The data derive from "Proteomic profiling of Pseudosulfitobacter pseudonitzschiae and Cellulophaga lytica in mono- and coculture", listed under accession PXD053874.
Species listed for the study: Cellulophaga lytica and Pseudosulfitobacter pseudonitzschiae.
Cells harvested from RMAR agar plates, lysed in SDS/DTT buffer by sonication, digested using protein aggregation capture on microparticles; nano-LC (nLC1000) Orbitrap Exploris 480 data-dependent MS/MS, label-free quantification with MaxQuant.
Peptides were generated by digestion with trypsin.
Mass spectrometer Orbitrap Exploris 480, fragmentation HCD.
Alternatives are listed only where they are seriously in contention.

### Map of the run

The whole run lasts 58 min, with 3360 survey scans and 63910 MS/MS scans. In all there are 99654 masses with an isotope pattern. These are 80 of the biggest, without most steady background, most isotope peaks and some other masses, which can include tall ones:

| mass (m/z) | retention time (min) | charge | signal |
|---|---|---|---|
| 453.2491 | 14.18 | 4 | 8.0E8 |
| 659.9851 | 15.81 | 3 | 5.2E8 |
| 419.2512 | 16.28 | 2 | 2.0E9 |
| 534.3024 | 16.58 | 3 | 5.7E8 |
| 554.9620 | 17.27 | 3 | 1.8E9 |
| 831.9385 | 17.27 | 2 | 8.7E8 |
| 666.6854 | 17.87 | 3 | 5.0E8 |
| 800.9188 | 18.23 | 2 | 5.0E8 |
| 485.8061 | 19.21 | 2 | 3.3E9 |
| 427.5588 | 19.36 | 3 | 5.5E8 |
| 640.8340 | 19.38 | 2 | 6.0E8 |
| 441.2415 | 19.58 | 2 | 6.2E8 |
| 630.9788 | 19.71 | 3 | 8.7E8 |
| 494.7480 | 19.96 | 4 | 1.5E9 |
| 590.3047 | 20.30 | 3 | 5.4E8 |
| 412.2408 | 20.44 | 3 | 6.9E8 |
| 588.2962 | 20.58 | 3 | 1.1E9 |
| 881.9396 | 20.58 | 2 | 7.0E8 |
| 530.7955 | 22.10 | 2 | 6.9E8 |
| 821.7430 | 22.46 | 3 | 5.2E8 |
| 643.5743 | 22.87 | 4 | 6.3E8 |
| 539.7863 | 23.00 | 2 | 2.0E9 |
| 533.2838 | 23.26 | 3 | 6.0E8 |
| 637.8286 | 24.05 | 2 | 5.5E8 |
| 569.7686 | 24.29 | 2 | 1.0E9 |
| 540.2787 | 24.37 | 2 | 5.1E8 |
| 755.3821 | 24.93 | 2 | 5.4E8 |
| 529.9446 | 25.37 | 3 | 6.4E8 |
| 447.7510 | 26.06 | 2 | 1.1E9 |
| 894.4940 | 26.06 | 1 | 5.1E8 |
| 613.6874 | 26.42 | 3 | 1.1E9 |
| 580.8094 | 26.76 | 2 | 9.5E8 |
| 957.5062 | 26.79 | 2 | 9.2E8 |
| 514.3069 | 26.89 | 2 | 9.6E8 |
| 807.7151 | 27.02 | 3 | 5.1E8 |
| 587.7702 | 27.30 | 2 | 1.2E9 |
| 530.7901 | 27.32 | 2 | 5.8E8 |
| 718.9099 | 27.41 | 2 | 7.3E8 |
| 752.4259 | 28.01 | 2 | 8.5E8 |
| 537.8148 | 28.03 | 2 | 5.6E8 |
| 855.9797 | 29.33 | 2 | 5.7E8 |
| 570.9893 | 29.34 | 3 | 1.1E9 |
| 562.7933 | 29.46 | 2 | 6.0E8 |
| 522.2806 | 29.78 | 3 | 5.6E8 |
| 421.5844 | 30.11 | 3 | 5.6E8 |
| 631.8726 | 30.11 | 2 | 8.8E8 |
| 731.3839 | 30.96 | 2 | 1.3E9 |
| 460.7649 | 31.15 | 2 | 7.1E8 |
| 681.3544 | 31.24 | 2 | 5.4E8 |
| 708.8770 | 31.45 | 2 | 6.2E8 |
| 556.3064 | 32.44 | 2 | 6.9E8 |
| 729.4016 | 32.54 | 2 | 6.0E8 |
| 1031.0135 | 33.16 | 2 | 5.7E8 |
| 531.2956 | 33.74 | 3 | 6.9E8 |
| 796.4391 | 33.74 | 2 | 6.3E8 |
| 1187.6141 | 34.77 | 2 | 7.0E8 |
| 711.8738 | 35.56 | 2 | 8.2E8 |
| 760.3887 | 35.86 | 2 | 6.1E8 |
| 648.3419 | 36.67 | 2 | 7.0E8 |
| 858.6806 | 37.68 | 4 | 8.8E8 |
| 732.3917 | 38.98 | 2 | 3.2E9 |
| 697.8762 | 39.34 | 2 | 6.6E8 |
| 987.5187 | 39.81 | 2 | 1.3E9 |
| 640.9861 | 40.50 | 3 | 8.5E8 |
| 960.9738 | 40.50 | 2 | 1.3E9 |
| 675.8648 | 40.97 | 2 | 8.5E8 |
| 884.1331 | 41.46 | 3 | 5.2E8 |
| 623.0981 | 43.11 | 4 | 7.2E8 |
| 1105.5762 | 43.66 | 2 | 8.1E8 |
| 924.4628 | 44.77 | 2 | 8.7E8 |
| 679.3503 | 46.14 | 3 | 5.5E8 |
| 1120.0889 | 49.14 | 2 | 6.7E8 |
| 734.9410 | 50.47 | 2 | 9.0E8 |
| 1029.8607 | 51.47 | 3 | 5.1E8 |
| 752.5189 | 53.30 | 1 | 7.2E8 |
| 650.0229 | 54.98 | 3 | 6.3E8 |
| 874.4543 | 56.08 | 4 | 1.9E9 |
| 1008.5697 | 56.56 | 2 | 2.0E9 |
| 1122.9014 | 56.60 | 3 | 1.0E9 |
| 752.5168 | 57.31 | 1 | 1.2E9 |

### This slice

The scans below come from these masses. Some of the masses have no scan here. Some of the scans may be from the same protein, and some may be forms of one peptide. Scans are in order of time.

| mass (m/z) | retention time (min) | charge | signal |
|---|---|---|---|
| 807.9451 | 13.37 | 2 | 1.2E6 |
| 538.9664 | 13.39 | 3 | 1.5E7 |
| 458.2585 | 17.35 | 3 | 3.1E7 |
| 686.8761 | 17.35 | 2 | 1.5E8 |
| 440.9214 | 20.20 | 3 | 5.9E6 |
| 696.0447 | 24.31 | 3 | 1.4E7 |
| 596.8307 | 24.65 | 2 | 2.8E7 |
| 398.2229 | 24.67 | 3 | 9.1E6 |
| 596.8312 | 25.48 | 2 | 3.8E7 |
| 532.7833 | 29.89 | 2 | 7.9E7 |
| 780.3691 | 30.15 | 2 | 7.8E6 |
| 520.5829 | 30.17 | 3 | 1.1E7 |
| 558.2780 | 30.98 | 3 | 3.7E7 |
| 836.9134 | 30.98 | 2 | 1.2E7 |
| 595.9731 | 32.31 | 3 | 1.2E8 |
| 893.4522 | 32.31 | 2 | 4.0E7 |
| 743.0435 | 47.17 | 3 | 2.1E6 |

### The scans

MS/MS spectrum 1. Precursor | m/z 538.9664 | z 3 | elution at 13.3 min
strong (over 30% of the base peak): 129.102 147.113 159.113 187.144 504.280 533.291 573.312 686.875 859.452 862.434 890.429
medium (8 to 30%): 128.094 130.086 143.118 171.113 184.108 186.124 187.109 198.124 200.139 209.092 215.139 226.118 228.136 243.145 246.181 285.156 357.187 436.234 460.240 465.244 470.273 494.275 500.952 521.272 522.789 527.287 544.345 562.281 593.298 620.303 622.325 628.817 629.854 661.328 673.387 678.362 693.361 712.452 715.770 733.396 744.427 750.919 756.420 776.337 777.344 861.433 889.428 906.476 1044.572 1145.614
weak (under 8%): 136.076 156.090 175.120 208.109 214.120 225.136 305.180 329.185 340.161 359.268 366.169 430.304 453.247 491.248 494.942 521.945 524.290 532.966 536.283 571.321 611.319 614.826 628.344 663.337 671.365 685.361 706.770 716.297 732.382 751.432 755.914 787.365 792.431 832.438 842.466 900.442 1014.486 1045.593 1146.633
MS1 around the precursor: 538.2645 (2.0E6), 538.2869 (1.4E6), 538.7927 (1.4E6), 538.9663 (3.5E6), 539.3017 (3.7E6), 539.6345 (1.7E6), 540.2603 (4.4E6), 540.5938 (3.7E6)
Fragment ions: 129.102 y1-H2O, 130.086 y1-NH3, 147.113 y1, 225.136 b2-H2O, 226.118 b2-NH3, 243.145 b2, 246.181 y2, 329.185 NIT internal, 340.161 b3-NH3, 357.187 b3, 359.268 y3, 430.304 y4, 436.234 b8 2+, 453.247 b4-NH3, 470.273 b4, 494.275 y9 2+, 500.952 y14 3+, 522.789 y10 2+, 532.966 p-H2O 3+, 533.291 p-NH3 3+, 536.283 b10 2+, 544.345 y5, 571.321 b5, 573.312 y11 2+, 593.298 b11 2+, 611.319 b6-NH3, 620.303 b12-NH3 2+, 628.344 b6, 628.817 b12 2+, 629.854 y12 2+, 673.387 y6, 678.362 y13-NH3 2+, 685.361 b13 2+, 686.875 y13 2+, 744.427 y7, 750.919 y14 2+, 859.452 y8, 1044.572 y10, 1145.614 y11
Candidates, best first:
#1 NKNITGKDAENALVK | 99%
From: Serine hydroxymethyltransferase (glyA, F0R9X8)
Looks chimeric with: TIEAVAADGTK (2+), giving 215.139 b2, 305.180 y3, 491.248 y5, 562.281 y6, 861.433 y9

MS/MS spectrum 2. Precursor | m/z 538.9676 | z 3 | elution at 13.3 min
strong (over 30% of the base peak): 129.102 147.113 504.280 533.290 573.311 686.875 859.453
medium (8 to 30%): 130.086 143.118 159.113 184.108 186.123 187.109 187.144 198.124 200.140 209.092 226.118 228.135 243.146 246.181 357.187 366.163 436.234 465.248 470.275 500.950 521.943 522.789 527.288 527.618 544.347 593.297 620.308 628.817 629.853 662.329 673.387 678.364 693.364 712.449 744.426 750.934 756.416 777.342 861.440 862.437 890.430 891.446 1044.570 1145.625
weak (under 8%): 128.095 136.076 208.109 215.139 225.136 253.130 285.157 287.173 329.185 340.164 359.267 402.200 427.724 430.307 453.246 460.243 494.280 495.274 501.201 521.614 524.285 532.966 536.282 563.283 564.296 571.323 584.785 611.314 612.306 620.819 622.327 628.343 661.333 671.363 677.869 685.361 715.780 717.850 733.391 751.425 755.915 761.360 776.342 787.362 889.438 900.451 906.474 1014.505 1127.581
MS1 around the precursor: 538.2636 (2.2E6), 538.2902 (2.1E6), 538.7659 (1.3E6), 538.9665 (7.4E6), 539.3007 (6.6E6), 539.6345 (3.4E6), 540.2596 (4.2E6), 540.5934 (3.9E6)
Same precursor as scan 1 and at about the same time. The peaks in common include scan 1's y10, y10 2+, y11, y11 2+, y12 2+, y13 2+, y14 2+ and y14 3+.
Fragment ions: 129.102 y1-H2O, 130.086 y1-NH3, 147.113 y1, 186.123 GK internal, 187.144 IT-CO internal, 200.140 NI-CO internal, 215.139 IT internal, 225.136 b2-H2O, 226.118 b2-NH3, 228.135 NI internal, 243.146 b2, 246.181 y2, 287.173 TGK internal, 329.185 NIT internal, 340.164 b3-NH3, 357.187 b3, 359.267 y3, 402.200 TGKD internal, 427.724 b8-NH3 2+, 430.307 y4, 436.234 b8 2+, 453.246 b4-NH3, 470.275 b4, 494.280 y9 2+, 500.950 y14 3+, 522.789 y10 2+, 532.966 p-H2O 3+, 533.290 p-NH3 3+, 536.282 b10 2+, 544.347 y5, 571.323 b5, 573.311 y11 2+, 584.785 b11-NH3 2+, 593.297 b11 2+, 611.314 b6-NH3, 620.308 b12-NH3 2+, 628.343 b6, 628.817 b12 2+, 629.853 y12 2+, 673.387 y6, 677.869 y13-H2O 2+, 678.364 y13-NH3 2+, 685.361 b13 2+, 686.875 y13 2+, 744.426 y7, 750.934 y14 2+, 859.453 y8, 1044.570 y10, 1145.625 y11
Candidates, best first:
#1 NKNITGKDAENALVK | 99%
From: Serine hydroxymethyltransferase (glyA, F0R9X8)

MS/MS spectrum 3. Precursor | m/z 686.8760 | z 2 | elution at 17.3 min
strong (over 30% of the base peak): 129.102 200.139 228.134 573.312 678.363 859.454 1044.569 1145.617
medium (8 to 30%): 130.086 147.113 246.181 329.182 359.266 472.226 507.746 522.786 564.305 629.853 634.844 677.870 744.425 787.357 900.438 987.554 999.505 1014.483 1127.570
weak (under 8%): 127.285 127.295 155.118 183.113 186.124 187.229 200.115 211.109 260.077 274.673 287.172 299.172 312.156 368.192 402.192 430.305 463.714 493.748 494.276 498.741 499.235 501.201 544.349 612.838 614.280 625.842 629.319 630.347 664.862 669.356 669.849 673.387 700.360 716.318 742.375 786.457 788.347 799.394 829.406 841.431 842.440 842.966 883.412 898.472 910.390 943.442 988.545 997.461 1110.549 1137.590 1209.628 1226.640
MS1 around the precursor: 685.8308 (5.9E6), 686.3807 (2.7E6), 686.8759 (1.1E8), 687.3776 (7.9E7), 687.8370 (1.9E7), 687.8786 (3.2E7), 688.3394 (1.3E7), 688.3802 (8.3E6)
Relative to scan 1, this peptide measures about 242.14 Da lighter. Recurring here: that scan's y7, y8, y9 2+, y10, y10 2+, y11, y11 2+ and y12 2+. Moved by the same mass, divided by the ion's charge: scan 1's b4 to 228.134 (b2 here), b5 to 329.182 (b3 here), b11 2+ to 472.226 (b9 2+ here), b12 2+ to 507.746 (b10 2+ here).
Fragment ions: 129.102 y1-H2O, 130.086 y1-NH3, 147.113 y1, 186.124 GK internal, 200.139 a2, 211.109 b2-NH3, 228.134 b2, 246.181 y2, 287.172 TGK internal, 299.172 NAL internal, 312.156 b3-NH3, 329.182 b3, 359.266 y3, 368.192 b4-H2O, 430.305 y4, 463.714 b9-NH3 2+, 472.226 b9 2+, 494.276 y9 2+, 498.741 b10-H2O 2+, 499.235 b10-NH3 2+, 507.746 b10 2+, 522.786 y10 2+, 544.349 y5, 564.305 y11-H2O 2+, 573.312 y11 2+, 629.319 b6, 629.853 y12 2+, 673.387 y6, 677.870 p-H2O 2+, 678.363 p-NH3 2+, 700.360 b7, 744.425 y7, 829.406 b8, 859.454 y8, 943.442 b9, 987.554 y9, 997.461 b10-NH3, 1014.483 b10, 1044.569 y10, 1110.549 b11-NH3, 1127.570 b11, 1145.617 y11, 1226.640 b12
Candidates, best first:
#1 NITGKDAENALVK | 99%
From: Serine hydroxymethyltransferase (glyA, F0R9X8)

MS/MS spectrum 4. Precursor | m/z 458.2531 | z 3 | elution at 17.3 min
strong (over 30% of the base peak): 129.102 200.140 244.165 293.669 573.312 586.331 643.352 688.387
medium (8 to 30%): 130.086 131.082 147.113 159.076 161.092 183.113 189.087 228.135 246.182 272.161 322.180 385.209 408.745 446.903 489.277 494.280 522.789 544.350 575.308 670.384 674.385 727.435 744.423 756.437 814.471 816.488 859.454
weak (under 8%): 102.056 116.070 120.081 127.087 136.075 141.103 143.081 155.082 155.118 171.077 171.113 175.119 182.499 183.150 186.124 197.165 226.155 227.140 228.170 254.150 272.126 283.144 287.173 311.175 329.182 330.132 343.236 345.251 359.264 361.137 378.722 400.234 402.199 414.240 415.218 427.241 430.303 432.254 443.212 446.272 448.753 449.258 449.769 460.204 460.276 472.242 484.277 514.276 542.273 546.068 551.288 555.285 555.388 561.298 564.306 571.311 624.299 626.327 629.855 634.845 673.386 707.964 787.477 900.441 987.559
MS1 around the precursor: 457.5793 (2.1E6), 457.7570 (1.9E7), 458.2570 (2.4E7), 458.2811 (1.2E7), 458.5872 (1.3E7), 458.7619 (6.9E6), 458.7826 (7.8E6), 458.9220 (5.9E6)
Same neutral mass as scan 3, in a different charge state and at about the same time. The peaks in common include scan 3's y6, y7, y8, y9, y9 2+, y10 2+, y11 2+ and y12 2+.
Fragment ions: 102.056 immonium E, 129.102 y1-H2O, 130.086 y1-NH3, 147.113 y1, 200.140 a2, 228.135 b2, 246.182 y2, 254.150 ITG-H2O internal, 272.161 ITG internal, 287.173 TGK internal, 311.175 b3-H2O, 329.182 b3, 359.264 y3, 402.199 TGKD internal, 430.303 y4, 494.280 y9 2+, 514.276 y10-NH3 2+, 522.789 y10 2+, 544.350 y5, 555.285 b11-H2O 2+, 564.306 y11-H2O 2+, 573.312 y11 2+, 629.855 y12 2+, 673.386 y6, 744.423 y7, 859.454 y8, 987.559 y9
Candidates, best first:
#1 NITGKDAENALVK | 99%
From: Serine hydroxymethyltransferase (glyA, F0R9X8)
Looks chimeric with: VKLDDVVK (2+), giving 228.170 b2, 345.251 y3, 460.276 y4, 571.311 b5, 575.308 y5, 688.387 y6, 816.488 y7

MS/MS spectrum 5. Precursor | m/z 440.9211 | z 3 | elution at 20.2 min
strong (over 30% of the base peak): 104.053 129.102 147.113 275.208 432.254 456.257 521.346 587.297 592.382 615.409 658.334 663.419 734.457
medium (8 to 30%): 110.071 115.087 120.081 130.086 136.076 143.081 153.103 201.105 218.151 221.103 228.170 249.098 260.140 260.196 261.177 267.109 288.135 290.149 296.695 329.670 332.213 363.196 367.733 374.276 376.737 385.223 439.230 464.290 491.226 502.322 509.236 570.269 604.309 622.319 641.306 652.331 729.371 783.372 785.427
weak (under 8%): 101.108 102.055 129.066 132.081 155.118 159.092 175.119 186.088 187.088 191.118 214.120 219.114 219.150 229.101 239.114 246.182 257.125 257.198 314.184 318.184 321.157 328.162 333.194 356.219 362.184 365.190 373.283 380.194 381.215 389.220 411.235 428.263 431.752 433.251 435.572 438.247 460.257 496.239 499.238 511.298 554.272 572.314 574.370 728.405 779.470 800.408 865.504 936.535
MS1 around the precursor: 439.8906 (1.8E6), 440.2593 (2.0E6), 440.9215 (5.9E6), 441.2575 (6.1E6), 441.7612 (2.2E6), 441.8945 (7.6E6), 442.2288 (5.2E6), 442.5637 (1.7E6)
Fragment ions: 101.108 a1, 104.053 immonium M, 115.087 AA-CO internal, 120.081 immonium F, 129.102 y1-H2O, 130.086 y1-NH3, 143.081 AA internal, 147.113 y1, 186.088 NA internal, 191.118 AF-CO internal, 214.120 AAA internal, 219.114 AF internal, 228.170 VK internal, 257.125 NAA internal, 257.198 y2-H2O, 261.177 y4 2+, 275.208 y2, 290.149 AAF internal, 296.695 y5 2+, 314.184 b3, 321.157 b7-NH3 2+, 328.162 NAAA internal, 329.670 b7 2+, 332.213 y6 2+, 365.190 b8 2+, 367.733 y7 2+, 374.276 y3, 385.223 b4, 389.220 AAFV internal, 428.263 a5, 433.251 y8 2+, 438.247 b5-H2O, 439.230 b5-NH3, 456.257 b5, 460.257 y9-NH3 2+, 521.346 y4, 570.269 b6-NH3, 587.297 b6, 592.382 y5, 641.306 b7-NH3, 658.334 b7, 663.419 y6, 729.371 b8, 734.457 y7, 800.408 b9, 865.504 y8, 936.535 y9
Candidates, best first:
#1 KNAAAMAAAFVKK | 99%
From: Serine hydroxymethyltransferase (glyA, F0R9X8)

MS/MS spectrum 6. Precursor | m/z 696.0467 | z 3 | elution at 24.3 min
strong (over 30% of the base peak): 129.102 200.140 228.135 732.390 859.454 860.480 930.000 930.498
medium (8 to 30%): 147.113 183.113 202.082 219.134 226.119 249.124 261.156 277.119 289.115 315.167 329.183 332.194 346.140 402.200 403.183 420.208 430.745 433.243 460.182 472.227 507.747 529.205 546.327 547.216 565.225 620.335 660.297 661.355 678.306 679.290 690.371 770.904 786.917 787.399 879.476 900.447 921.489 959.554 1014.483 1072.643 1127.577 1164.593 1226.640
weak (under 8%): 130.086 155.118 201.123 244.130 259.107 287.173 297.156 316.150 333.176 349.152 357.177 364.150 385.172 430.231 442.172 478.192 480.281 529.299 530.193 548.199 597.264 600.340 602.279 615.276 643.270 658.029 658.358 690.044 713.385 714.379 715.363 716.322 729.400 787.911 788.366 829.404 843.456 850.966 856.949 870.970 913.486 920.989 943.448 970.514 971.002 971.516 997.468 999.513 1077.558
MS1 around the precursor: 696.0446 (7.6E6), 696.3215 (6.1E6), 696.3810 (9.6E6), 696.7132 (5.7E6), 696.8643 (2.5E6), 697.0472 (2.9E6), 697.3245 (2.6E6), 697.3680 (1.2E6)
Compared with scan 4, the neutral mass is about 713.38 Da heavier. Shared peaks include that scan's b2, b3 and y1. Moved by the same mass, divided by the ion's charge: scan 4's y2 to 959.554 (y9 here), y3 to 1072.643 (y10 here), y9 2+ to 850.966 (y16 2+ here), y10 2+ to 879.476 (y17 2+ here), y11 2+ to 930.000 (y18 2+ here).
Fragment ions: 129.102 y1-H2O, 130.086 y1-NH3, 147.113 y1, 200.140 a2, 228.135 b2, 244.130 y2-NH3, 261.156 y2, 287.173 TGK internal, 315.167 b6 2+, 329.183 b3, 332.194 y3, 402.200 TGKD internal, 430.745 y8 2+, 433.243 y4, 472.227 b9 2+, 480.281 y9 2+, 507.747 b10 2+, 529.299 y5-NH3, 546.327 y5, 620.335 y18 3+, 658.029 y19 3+, 658.358 y19 3+ isotope, 661.355 y6, 690.044 p-H2O 3+, 690.371 p-NH3 3+, 713.385 b14 2+, 714.379 y7-H2O, 715.363 y7-NH3, 729.400 y14 2+, 732.390 y7, 770.904 b15 2+, 786.917 y15 2+, 829.404 b8, 843.456 y8-NH3, 850.966 y16 2+, 860.480 y8, 870.970 y17-NH3 2+, 879.476 y17 2+, 913.486 b18 2+, 920.989 y18-H2O 2+, 921.489 y18-NH3 2+, 930.000 y18 2+, 930.498 y18 2+ isotope, 943.448 b9, 959.554 y9, 970.514 b19 2+, 997.468 b10-NH3, 1014.483 b10, 1072.643 y10, 1127.577 b11, 1226.640 b12
Candidates, best first:
#1 NITGKDAENALVKADITANK | 99%
From: Serine hydroxymethyltransferase (glyA, F0R9X8)

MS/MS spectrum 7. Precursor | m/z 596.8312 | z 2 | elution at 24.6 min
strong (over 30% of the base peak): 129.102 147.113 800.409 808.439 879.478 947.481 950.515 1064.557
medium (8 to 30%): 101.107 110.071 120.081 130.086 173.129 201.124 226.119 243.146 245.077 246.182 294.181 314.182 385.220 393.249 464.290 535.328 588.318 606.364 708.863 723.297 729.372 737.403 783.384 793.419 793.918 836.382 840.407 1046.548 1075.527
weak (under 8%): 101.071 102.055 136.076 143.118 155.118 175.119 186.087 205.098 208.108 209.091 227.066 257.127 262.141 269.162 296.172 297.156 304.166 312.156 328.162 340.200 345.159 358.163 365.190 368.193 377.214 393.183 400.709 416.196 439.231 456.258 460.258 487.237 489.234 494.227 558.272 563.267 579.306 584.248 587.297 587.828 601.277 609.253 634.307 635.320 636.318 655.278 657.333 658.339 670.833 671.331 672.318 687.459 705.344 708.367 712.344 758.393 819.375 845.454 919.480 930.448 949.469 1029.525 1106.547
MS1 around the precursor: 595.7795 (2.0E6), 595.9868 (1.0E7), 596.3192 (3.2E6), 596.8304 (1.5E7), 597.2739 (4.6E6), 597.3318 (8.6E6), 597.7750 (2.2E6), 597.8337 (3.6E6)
Relative to scan 5, the neutral mass is about 128.09 Da lighter. Shared peaks include scan 5's b4, b5, b6, b7, b8, b8 2+, b9 and y1. Shifted by that mass: scan 5's y3 to 246.182 (y2 here), y4 to 393.249 (y3 here), y5 to 464.290 (y4 here), y6 to 535.328 (y5 here), y7 to 606.364 (y6 here).
Fragment ions: 101.107 a1, 120.081 immonium F, 129.102 y1-H2O, 130.086 y1-NH3, 147.113 y1, 186.087 NA internal, 226.119 b2-NH3, 243.146 b2, 246.182 y2, 257.127 NAA internal, 296.172 b3-H2O, 297.156 b3-NH3, 314.182 b3, 328.162 NAAA internal, 345.159 AAAM internal, 365.190 b8 2+, 368.193 b4-NH3, 385.220 b4, 393.249 y3, 400.709 b9 2+, 439.231 b5-NH3, 456.258 b5, 464.290 y4, 535.328 y5, 587.297 b6, 587.828 p-H2O 2+, 588.318 p-NH3 2+, 606.364 y6, 658.339 b7, 712.344 b8-NH3, 729.372 b8, 737.403 y7, 783.384 b9-NH3, 800.409 b9, 808.439 y8, 879.478 y9, 919.480 a10, 930.448 b10-NH3, 947.481 b10, 950.515 y10, 1029.525 b11-NH3, 1046.548 b11, 1064.557 y11
Candidates, best first:
#1 KNAAAMAAAFVK | 99%
From: Serine hydroxymethyltransferase (glyA, F0R9X8)
Looks chimeric with: EDILNDTMDK (2+), giving 245.077 b2, 262.141 y2, 358.163 b3, 393.183 y3, 494.227 y4, 609.253 y5, 723.297 y6, 836.382 y7, 949.469 y8

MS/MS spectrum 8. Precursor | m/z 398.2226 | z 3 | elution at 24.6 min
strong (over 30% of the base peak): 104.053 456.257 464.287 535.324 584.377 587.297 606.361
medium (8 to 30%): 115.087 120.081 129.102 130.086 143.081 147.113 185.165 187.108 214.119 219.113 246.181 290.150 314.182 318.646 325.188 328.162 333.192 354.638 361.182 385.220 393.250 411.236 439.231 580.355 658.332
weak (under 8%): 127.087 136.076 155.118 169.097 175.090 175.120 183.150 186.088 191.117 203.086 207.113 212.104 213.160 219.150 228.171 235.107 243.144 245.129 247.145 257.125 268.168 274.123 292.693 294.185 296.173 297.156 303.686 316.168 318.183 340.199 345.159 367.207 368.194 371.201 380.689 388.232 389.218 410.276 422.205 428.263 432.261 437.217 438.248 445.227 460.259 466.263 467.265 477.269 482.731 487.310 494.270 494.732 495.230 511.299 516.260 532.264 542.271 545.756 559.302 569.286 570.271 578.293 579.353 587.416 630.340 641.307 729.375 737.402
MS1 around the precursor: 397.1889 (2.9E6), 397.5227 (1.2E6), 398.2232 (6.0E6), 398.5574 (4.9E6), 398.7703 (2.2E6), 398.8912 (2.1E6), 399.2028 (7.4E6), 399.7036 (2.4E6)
The same neutral mass as scan 7, in a different charge state and at about the same time. Shared peaks include that scan's b8, y1, y2, y3, y4, y5, y6 and y7.
Fragment ions: 104.053 immonium M, 115.087 AA-CO internal, 120.081 immonium F, 129.102 y1-H2O, 130.086 y1-NH3, 143.081 AA internal, 147.113 y1, 175.090 AM-CO internal, 186.088 NA internal, 191.117 AF-CO internal, 203.086 AM internal, 214.119 AAA internal, 219.113 AF internal, 219.150 FV-CO internal, 228.171 y2-H2O, 243.144 b2, 246.181 y2, 247.145 FV internal, 257.125 NAA internal, 268.168 y5 2+, 274.123 AAM internal, 290.150 AAF internal, 296.173 b3-H2O, 297.156 b3-NH3, 303.686 y6 2+, 314.182 b3, 318.183 AFV internal, 328.162 NAAA internal, 345.159 AAAM internal, 367.207 b4-H2O, 368.194 b4-NH3, 385.220 b4, 389.218 AAFV internal, 393.250 y3, 428.263 a5, 438.248 b5-H2O, 439.231 b5-NH3, 456.257 b5, 464.287 y4, 535.324 y5, 559.302 a6, 569.286 b6-H2O, 570.271 b6-NH3, 587.297 b6, 606.361 y6, 630.340 a7, 641.307 b7-NH3, 658.332 b7, 729.375 b8, 737.402 y7
Candidates, best first:
#1 KNAAAMAAAFVK | 99%
From: Serine hydroxymethyltransferase (glyA, F0R9X8)

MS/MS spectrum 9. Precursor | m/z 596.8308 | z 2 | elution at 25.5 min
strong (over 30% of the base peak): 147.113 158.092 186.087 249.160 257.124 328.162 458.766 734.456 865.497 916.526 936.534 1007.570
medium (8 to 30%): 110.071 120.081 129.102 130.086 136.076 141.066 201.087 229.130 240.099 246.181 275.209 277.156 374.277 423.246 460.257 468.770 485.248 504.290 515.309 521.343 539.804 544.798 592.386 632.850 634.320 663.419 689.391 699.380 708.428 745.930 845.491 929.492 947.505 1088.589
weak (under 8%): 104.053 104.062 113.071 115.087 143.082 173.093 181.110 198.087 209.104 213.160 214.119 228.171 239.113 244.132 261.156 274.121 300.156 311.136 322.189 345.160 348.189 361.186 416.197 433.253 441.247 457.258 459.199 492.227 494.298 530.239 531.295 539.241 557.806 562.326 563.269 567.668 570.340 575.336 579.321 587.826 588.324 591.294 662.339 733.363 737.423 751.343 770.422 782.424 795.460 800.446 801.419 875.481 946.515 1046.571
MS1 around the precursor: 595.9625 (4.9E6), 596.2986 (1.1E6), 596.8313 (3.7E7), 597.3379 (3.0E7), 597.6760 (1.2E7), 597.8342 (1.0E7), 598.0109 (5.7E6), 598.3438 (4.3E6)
Against scan 5, this peptide measures about 128.09 Da lighter. The peaks in common include that scan's y3, y4, y5, y6, y7, y8, y8 2+ and y9. Moved by the same mass: that scan's b3 to 186.087 (b2 here), b4 to 257.124 (b3 here), b5 to 328.162 (b4 here), b6 to 459.199 (b5 here), b7 to 530.239 (b6 here).
Fragment ions: 104.053 immonium M, 115.087 AA-CO internal, 120.081 immonium F, 129.102 y1-H2O, 130.086 y1-NH3, 143.082 AA internal, 147.113 y1, 158.092 a2, 186.087 b2, 214.119 AAA internal, 228.171 VK internal, 229.130 a3, 239.113 b3-H2O, 240.099 b3-NH3, 257.124 b3, 274.121 AAM internal, 275.209 y2, 311.136 b4-NH3, 328.162 b4, 345.160 AAAM internal, 361.186 AAAF internal, 374.277 y3, 433.253 y8 2+, 459.199 b5, 460.257 y9-NH3 2+, 468.770 y9 2+, 504.290 y10 2+, 521.343 y4, 530.239 b6, 531.295 y11-NH3 2+, 539.804 y11 2+, 587.826 p-H2O 2+, 592.386 y5, 663.419 y6, 734.456 y7, 865.497 y8, 936.534 y9, 1007.570 y10
Candidates, best first:
#1 NAAAMAAAFVKK | 99%
From: Serine hydroxymethyltransferase (glyA, F0R9X8)

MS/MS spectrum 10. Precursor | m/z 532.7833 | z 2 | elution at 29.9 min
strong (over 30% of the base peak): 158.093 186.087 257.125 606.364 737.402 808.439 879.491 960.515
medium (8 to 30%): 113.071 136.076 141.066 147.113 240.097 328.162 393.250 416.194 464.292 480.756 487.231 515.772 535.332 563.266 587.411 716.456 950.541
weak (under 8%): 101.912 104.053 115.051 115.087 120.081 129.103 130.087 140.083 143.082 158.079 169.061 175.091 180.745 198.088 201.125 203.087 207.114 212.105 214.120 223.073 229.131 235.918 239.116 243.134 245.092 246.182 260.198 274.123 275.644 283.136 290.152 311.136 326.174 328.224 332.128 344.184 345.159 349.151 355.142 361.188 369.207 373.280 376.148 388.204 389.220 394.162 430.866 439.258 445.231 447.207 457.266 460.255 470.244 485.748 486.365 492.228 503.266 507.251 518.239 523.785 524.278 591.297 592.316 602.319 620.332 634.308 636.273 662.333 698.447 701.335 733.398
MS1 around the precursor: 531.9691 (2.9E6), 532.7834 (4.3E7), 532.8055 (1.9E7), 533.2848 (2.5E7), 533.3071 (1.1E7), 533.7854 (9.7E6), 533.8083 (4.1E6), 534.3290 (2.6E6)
Compared with scan 8, the neutral mass is about 128.09 Da lighter. Recurring here: that scan's y1, y2, y3, y4, y5, y6 and y7. Shifted by that mass: that scan's b3 to 186.087 (b2 here), b4 to 257.125 (b3 here), b5 to 328.162 (b4 here).
Fragment ions: 104.053 immonium M, 115.087 AA-CO internal, 120.081 immonium F, 129.103 y1-H2O, 130.087 y1-NH3, 143.082 AA internal, 147.113 y1, 158.093 a2, 169.061 b2-NH3, 175.091 AM-CO internal, 186.087 b2, 203.087 AM internal, 214.120 AAA internal, 229.131 a3, 239.116 b3-H2O, 240.097 b3-NH3, 246.182 y2, 257.125 b3, 274.123 AAM internal, 290.152 AAF internal, 311.136 b4-NH3, 328.162 b4, 345.159 AAAM internal, 361.188 AAAF internal, 369.207 y7 2+, 389.220 AAFV internal, 393.250 y3, 464.292 y4, 523.785 p-H2O 2+, 535.332 y5, 606.364 y6, 737.402 y7, 808.439 y8
Candidates, best first:
#1 NAAAMAAAFVK | 99%
From: Serine hydroxymethyltransferase (glyA, F0R9X8)
Looks chimeric with: NAYETLLIK (2+), giving 260.198 y2, 349.151 b3, 373.280 y3, 486.365 y4, 587.411 y5, 716.456 y6

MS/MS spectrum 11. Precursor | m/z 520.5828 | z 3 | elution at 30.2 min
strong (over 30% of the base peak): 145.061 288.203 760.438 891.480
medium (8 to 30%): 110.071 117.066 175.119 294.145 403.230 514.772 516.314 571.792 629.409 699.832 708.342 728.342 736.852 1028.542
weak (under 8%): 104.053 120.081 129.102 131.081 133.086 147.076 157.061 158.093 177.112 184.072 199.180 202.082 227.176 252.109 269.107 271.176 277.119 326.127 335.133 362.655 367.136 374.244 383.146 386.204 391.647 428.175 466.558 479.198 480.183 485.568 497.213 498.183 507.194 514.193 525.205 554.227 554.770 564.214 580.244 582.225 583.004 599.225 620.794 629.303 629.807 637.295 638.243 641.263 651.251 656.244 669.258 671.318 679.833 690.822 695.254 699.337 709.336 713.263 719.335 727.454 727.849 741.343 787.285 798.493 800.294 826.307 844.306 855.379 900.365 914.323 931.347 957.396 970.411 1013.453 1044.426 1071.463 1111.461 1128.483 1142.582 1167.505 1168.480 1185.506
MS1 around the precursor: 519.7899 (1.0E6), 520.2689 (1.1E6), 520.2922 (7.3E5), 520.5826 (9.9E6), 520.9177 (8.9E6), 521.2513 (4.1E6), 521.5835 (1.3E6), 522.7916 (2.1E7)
Fragment ions: 104.053 immonium M, 110.071 immonium H, 117.066 a2, 145.061 b2, 158.093 y1-NH3, 175.119 y1, 184.072 b3-H2O, 199.180 LI-CO internal, 202.082 b3, 227.176 LI internal, 252.109 NH internal, 269.107 HM internal, 271.176 y2-NH3, 288.203 y2, 326.127 b7-H2O 2+, 335.133 b7 2+, 367.136 DNH internal, 383.146 NHM internal, 386.204 y3-NH3, 391.647 b8-H2O 2+, 403.230 y3, 514.193 b6-H2O, 514.772 y8 2+, 516.314 y4, 571.792 y9 2+, 620.794 y10-NH3 2+, 629.303 y10 2+, 629.807 y10 2+ isotope, 641.263 a7, 651.251 b7-H2O, 669.258 b7, 671.318 y11-NH3 2+, 679.833 y11 2+, 699.337 y12-H2O 2+, 699.832 y12-NH3 2+, 708.342 y12 2+, 727.849 y13-H2O 2+, 728.342 y13-NH3 2+, 736.852 y13 2+, 760.438 y6, 800.294 b8, 891.480 y7, 931.347 b9, 1028.542 y8, 1044.426 b10, 1142.582 y9
Candidates, best first:
#1 SGGTDNHMMLIDLR | 99%
From: Serine hydroxymethyltransferase (glyA, F0R9X8)

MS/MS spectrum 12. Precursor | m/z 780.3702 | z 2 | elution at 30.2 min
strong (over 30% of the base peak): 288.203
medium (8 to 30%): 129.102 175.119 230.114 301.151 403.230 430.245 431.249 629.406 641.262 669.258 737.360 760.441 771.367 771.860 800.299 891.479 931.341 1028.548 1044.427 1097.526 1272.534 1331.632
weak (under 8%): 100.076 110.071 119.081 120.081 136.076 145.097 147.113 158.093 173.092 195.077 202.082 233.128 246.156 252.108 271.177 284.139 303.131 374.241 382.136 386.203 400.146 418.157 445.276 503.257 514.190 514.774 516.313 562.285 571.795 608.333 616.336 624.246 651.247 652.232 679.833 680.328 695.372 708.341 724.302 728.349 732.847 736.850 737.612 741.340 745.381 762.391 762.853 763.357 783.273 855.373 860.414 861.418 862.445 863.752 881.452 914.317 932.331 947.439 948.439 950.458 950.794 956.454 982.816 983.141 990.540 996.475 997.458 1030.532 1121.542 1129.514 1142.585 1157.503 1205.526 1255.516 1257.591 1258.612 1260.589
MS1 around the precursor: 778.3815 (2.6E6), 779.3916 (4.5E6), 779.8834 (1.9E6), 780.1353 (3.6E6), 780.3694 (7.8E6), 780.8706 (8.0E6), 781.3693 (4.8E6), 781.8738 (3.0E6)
The same neutral mass as scan 11, at another charge and at about the same time. The peaks in common include scan 11's y7, y8, y8 2+, y9, y9 2+, y11 2+, y12 2+ and y13 2+.
Fragment ions: 110.071 immonium H, 158.093 y1-NH3, 175.119 y1, 202.082 b3, 252.108 NH internal, 271.177 y2-NH3, 288.203 y2, 303.131 b4, 386.203 y3-NH3, 400.146 b5-H2O, 403.230 y3, 418.157 b5, 514.190 b6-H2O, 514.774 y8 2+, 516.313 y4, 571.795 y9 2+, 629.406 y5, 641.262 a7, 651.247 b7-H2O, 652.232 b7-NH3, 669.258 b7, 679.833 y11 2+, 708.341 y12 2+, 728.349 y13-NH3 2+, 736.850 y13 2+, 760.441 y6, 771.367 p-H2O 2+, 771.860 p-NH3 2+, 783.273 b8-NH3, 800.299 b8, 891.479 y7, 914.317 b9-NH3, 931.341 b9, 1028.548 y8, 1044.427 b10, 1129.514 a11, 1142.585 y9, 1157.503 b11, 1255.516 b12-NH3, 1272.534 b12
Candidates, best first:
#1 SGGTDNHMMLIDLR | 99%
From: Serine hydroxymethyltransferase (glyA, F0R9X8)

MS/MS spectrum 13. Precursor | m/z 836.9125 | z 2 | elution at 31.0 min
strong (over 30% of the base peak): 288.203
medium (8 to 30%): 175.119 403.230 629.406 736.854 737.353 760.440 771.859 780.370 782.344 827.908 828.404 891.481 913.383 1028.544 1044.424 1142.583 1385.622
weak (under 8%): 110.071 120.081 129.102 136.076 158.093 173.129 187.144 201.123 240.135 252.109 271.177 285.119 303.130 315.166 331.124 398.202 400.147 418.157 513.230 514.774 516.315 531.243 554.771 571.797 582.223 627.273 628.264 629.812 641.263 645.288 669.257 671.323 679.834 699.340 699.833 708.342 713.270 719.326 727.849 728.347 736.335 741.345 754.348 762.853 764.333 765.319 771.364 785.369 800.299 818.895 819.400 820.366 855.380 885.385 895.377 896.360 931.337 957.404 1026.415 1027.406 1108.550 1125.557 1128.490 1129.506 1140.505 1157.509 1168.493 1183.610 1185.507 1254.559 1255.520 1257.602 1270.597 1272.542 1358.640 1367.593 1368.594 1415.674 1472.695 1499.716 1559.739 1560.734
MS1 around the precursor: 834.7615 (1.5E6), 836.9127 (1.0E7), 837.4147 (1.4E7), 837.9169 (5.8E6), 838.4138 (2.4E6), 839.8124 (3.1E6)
Against scan 11, this peptide measures about 113.08 Da heavier. Recurring here: that scan's y7, y8, y8 2+, y9, y9 2+, y11 2+, y12 2+ and y13 2+. Shifted by that mass: that scan's b3 to 315.166 (b4 here), b7 to 782.344 (b8 here), b8 to 913.383 (b9 here), b9 to 1044.424 (b10 here), b10 to 1157.509 (b11 here).
Fragment ions: 110.071 immonium H, 158.093 y1-NH3, 173.129 a2, 175.119 y1, 201.123 b2, 240.135 b3-H2O, 252.109 NH internal, 271.177 y2-NH3, 288.203 y2, 303.130 SGGT internal, 315.166 b4, 331.124 TDN internal, 398.202 b5-H2O, 400.147 HMM internal, 403.230 y3, 513.230 b6-H2O, 514.774 y8 2+, 516.315 y4, 531.243 b6, 571.797 y9 2+, 627.273 b7-H2O, 628.264 b7-NH3, 629.406 y5, 645.288 b7, 671.323 y11-NH3 2+, 679.834 y11 2+, 699.340 y12-H2O 2+, 699.833 y12-NH3 2+, 708.342 y12 2+, 727.849 y13-H2O 2+, 728.347 y13-NH3 2+, 736.854 y13 2+, 737.353 y13 2+ isotope, 741.345 b14-NH3 2+, 754.348 a8, 760.440 y6, 764.333 b8-H2O, 765.319 b8-NH3, 771.364 y14-H2O 2+, 771.859 y14-NH3 2+, 780.370 y14 2+, 782.344 b8, 827.908 p-H2O 2+, 828.404 p-NH3 2+, 885.385 a9, 891.481 y7, 895.377 b9-H2O, 896.360 b9-NH3, 913.383 b9, 1026.415 b10-H2O, 1027.406 b10-NH3, 1028.544 y8, 1044.424 b10, 1125.557 y9-NH3, 1142.583 y9, 1157.509 b11, 1257.602 y10, 1270.597 b12, 1368.594 b13-NH3, 1385.622 b13, 1415.674 y12, 1472.695 y13, 1559.739 y14, 1560.734 y14 isotope
Candidates, best first:
#1 ISGGTDNHMMLIDLR | 99%
From: Serine hydroxymethyltransferase (glyA, F0R9X8)

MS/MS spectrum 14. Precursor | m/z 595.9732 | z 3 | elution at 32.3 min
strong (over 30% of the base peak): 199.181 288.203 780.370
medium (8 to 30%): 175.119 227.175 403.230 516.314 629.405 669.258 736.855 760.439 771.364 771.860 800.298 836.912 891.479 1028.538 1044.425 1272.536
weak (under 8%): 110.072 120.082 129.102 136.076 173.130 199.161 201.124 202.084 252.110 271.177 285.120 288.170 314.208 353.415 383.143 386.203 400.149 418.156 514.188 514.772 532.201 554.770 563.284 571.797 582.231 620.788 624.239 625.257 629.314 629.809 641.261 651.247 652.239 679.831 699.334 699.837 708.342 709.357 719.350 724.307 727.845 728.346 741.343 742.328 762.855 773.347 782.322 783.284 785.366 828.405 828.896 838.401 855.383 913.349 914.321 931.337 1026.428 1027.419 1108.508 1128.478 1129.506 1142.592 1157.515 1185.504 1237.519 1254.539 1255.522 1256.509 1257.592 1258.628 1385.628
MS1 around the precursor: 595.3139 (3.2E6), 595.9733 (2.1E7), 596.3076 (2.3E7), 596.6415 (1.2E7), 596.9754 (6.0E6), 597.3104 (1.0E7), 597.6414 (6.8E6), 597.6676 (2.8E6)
Compared with scan 13, the neutral mass is about 113.09 Da heavier. The peaks in common include that scan's y8, y8 2+, y9, y9 2+, y11 2+, y12 2+, y13 2+ and y14 2+. Moved by the same mass: scan 13's b2 to 314.208 (b3 here), b10 to 1157.515 (b11 here).
Fragment ions: 110.072 immonium H, 173.130 IS-CO internal, 175.119 y1, 199.181 a2, 201.124 IS internal, 202.084 SGG internal, 227.175 b2, 252.110 NH internal, 271.177 y2-NH3, 288.203 y2, 314.208 b3, 386.203 y3-NH3, 400.149 HMM internal, 403.230 y3, 514.188 NHMM internal, 514.772 y8 2+, 516.314 y4, 563.284 y9-NH3 2+, 571.797 y9 2+, 629.314 y10 2+, 629.405 y5, 679.831 y11 2+, 699.334 y12-H2O 2+, 699.837 y12-NH3 2+, 708.342 y12 2+, 727.845 y13-H2O 2+, 728.346 y13-NH3 2+, 736.855 y13 2+, 741.343 b8-NH3, 760.439 y6, 771.364 y14-H2O 2+, 771.860 y14-NH3 2+, 780.370 y14 2+, 828.405 y15-NH3 2+, 836.912 y15 2+, 891.479 y7, 1028.538 y8, 1142.592 y9, 1157.515 b11
Candidates, best first:
#1 IISGGTDNHMMLIDLR | 99%
From: Serine hydroxymethyltransferase (glyA, F0R9X8)

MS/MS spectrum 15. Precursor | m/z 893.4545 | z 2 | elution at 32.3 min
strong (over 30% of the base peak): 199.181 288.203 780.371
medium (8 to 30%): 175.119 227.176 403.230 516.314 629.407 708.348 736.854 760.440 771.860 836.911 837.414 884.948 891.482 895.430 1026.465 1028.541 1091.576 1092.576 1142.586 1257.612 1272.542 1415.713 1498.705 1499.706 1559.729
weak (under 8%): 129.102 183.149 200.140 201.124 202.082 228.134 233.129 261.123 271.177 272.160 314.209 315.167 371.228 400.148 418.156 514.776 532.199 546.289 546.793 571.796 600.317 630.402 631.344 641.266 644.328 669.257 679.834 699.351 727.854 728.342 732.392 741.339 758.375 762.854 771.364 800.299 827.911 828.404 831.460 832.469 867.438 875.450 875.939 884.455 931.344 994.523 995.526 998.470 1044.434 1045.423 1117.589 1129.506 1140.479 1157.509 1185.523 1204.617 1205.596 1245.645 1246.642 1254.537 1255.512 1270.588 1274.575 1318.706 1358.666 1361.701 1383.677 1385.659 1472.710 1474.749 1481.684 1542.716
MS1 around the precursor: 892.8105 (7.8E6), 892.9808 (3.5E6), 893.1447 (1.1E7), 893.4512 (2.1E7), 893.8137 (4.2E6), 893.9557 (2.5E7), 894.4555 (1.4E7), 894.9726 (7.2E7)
Same neutral mass as scan 14, in a different charge state and at about the same time. Shared peaks include that scan's y8 2+, y9, y9 2+, y11 2+, y12 2+, y13 2+, y14 2+ and y15 2+.
Fragment ions: 175.119 y1, 199.181 a2, 201.124 IS internal, 202.082 SGG internal, 227.176 b2, 271.177 y2-NH3, 288.203 y2, 314.209 b3, 315.167 ISGG internal, 371.228 b4, 400.148 HMM internal, 403.230 y3, 514.776 y8 2+, 516.314 y4, 571.796 y9 2+, 629.407 y5, 644.328 b7, 679.834 y11 2+, 708.348 y12 2+, 727.854 y13-H2O 2+, 728.342 y13-NH3 2+, 736.854 y13 2+, 741.339 b8-NH3, 758.375 b8, 760.440 y6, 771.364 y14-H2O 2+, 771.860 y14-NH3 2+, 780.371 y14 2+, 827.911 y15-H2O 2+, 828.404 y15-NH3 2+, 836.911 y15 2+, 837.414 y15 2+ isotope, 867.438 a9, 884.455 p-H2O 2+, 884.948 p-NH3 2+, 891.482 y7, 895.430 b9, 998.470 a10, 1026.465 b10, 1028.541 y8, 1140.479 b11-NH3, 1142.586 y9, 1157.509 b11, 1257.612 y10, 1270.588 b12, 1358.666 y11, 1383.677 b13, 1472.710 y13, 1481.684 b14-NH3, 1498.705 b14, 1499.706 b14 isotope, 1542.716 y14-NH3, 1559.729 y14
Candidates, best first:
#1 IISGGTDNHMMLIDLR | 99%
From: Serine hydroxymethyltransferase (glyA, F0R9X8)
Looks chimeric with: AKIELSSSAQTEINLPYVTATASGPK (3+), giving 200.140 b2, 631.344 y7, 732.392 y8, 831.460 y9, 994.523 y10, 1091.576 y11, 1318.706 y13

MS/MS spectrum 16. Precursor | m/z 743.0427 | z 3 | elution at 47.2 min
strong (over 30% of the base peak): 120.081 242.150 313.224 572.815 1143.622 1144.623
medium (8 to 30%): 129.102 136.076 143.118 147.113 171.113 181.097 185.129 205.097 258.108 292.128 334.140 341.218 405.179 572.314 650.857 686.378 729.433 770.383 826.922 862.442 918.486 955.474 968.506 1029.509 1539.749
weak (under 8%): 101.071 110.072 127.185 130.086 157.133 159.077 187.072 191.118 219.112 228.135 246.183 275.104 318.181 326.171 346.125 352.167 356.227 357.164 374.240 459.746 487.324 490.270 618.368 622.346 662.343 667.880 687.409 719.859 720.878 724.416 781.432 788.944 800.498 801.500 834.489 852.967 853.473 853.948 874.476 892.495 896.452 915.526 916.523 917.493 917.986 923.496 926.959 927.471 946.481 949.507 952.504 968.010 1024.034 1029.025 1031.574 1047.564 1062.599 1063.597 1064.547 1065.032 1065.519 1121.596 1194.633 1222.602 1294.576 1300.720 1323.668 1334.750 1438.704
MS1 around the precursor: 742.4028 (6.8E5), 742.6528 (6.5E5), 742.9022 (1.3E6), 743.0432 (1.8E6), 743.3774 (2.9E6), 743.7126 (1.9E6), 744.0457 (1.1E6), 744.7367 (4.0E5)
Fragment ions: 101.071 immonium Q, 110.072 immonium H, 120.081 immonium F, 129.102 y1-H2O, 130.086 y1-NH3, 136.076 immonium Y, 143.118 a2, 147.113 y1, 171.113 b2, 246.183 y2, 258.108 GEA internal, 318.181 b3, 334.140 FGE internal, 341.218 IQV internal, 346.125 TDE internal, 356.227 y3-H2O, 374.240 y3, 405.179 AFGE internal, 459.746 y7 2+, 487.324 y4, 618.368 y5, 662.343 y10 2+, 719.859 y11 2+, 770.383 y12 2+, 781.432 y6, 826.922 y13 2+, 862.442 y14 2+, 918.486 y7, 926.959 y15 2+, 955.474 y16 2+, 1031.574 y8, 1194.633 y9, 1323.668 y10, 1438.704 y11, 1539.749 y12
Candidates, best first:
#1 VAFGEALTDEYLHYMIQVK | 99%
From: Serine hydroxymethyltransferase (glyA, F0R9X8)

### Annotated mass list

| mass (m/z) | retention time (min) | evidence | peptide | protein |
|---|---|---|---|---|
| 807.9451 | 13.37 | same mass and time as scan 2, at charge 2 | NKNITGKDAENALVK | glyA |
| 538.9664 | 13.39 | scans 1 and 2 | NKNITGKDAENALVK | glyA |
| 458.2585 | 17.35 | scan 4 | NITGKDAENALVK | glyA |
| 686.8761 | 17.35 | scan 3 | NITGKDAENALVK | glyA |
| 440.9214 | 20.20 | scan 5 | KNAAAMAAAFVKK | glyA |
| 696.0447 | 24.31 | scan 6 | NITGKDAENALVKADITANK | glyA |
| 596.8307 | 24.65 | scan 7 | KNAAAMAAAFVK | glyA |
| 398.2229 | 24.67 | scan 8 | KNAAAMAAAFVK | glyA |
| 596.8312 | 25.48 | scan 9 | NAAAMAAAFVKK | glyA |
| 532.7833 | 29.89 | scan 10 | NAAAMAAAFVK | glyA |
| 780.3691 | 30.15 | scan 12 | SGGTDNHMMLIDLR | glyA |
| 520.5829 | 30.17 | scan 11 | SGGTDNHMMLIDLR | glyA |
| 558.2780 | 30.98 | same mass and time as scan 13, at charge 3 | ISGGTDNHMMLIDLR | glyA |
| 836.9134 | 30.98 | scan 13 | ISGGTDNHMMLIDLR | glyA |
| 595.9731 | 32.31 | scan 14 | IISGGTDNHMMLIDLR | glyA |
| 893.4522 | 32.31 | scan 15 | IISGGTDNHMMLIDLR | glyA |
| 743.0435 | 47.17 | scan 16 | VAFGEALTDEYLHYMIQVK | glyA |

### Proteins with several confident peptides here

- Scans 1, 2, 3, 4, 5, 6, 7, 8, 9, 10, 11, 12, 13, 14, 15 and 16: 11 peptides of Serine hydroxymethyltransferase (glyA, F0R9X8). These scans cover residues 280-311 and 315-352 of its 423 residues.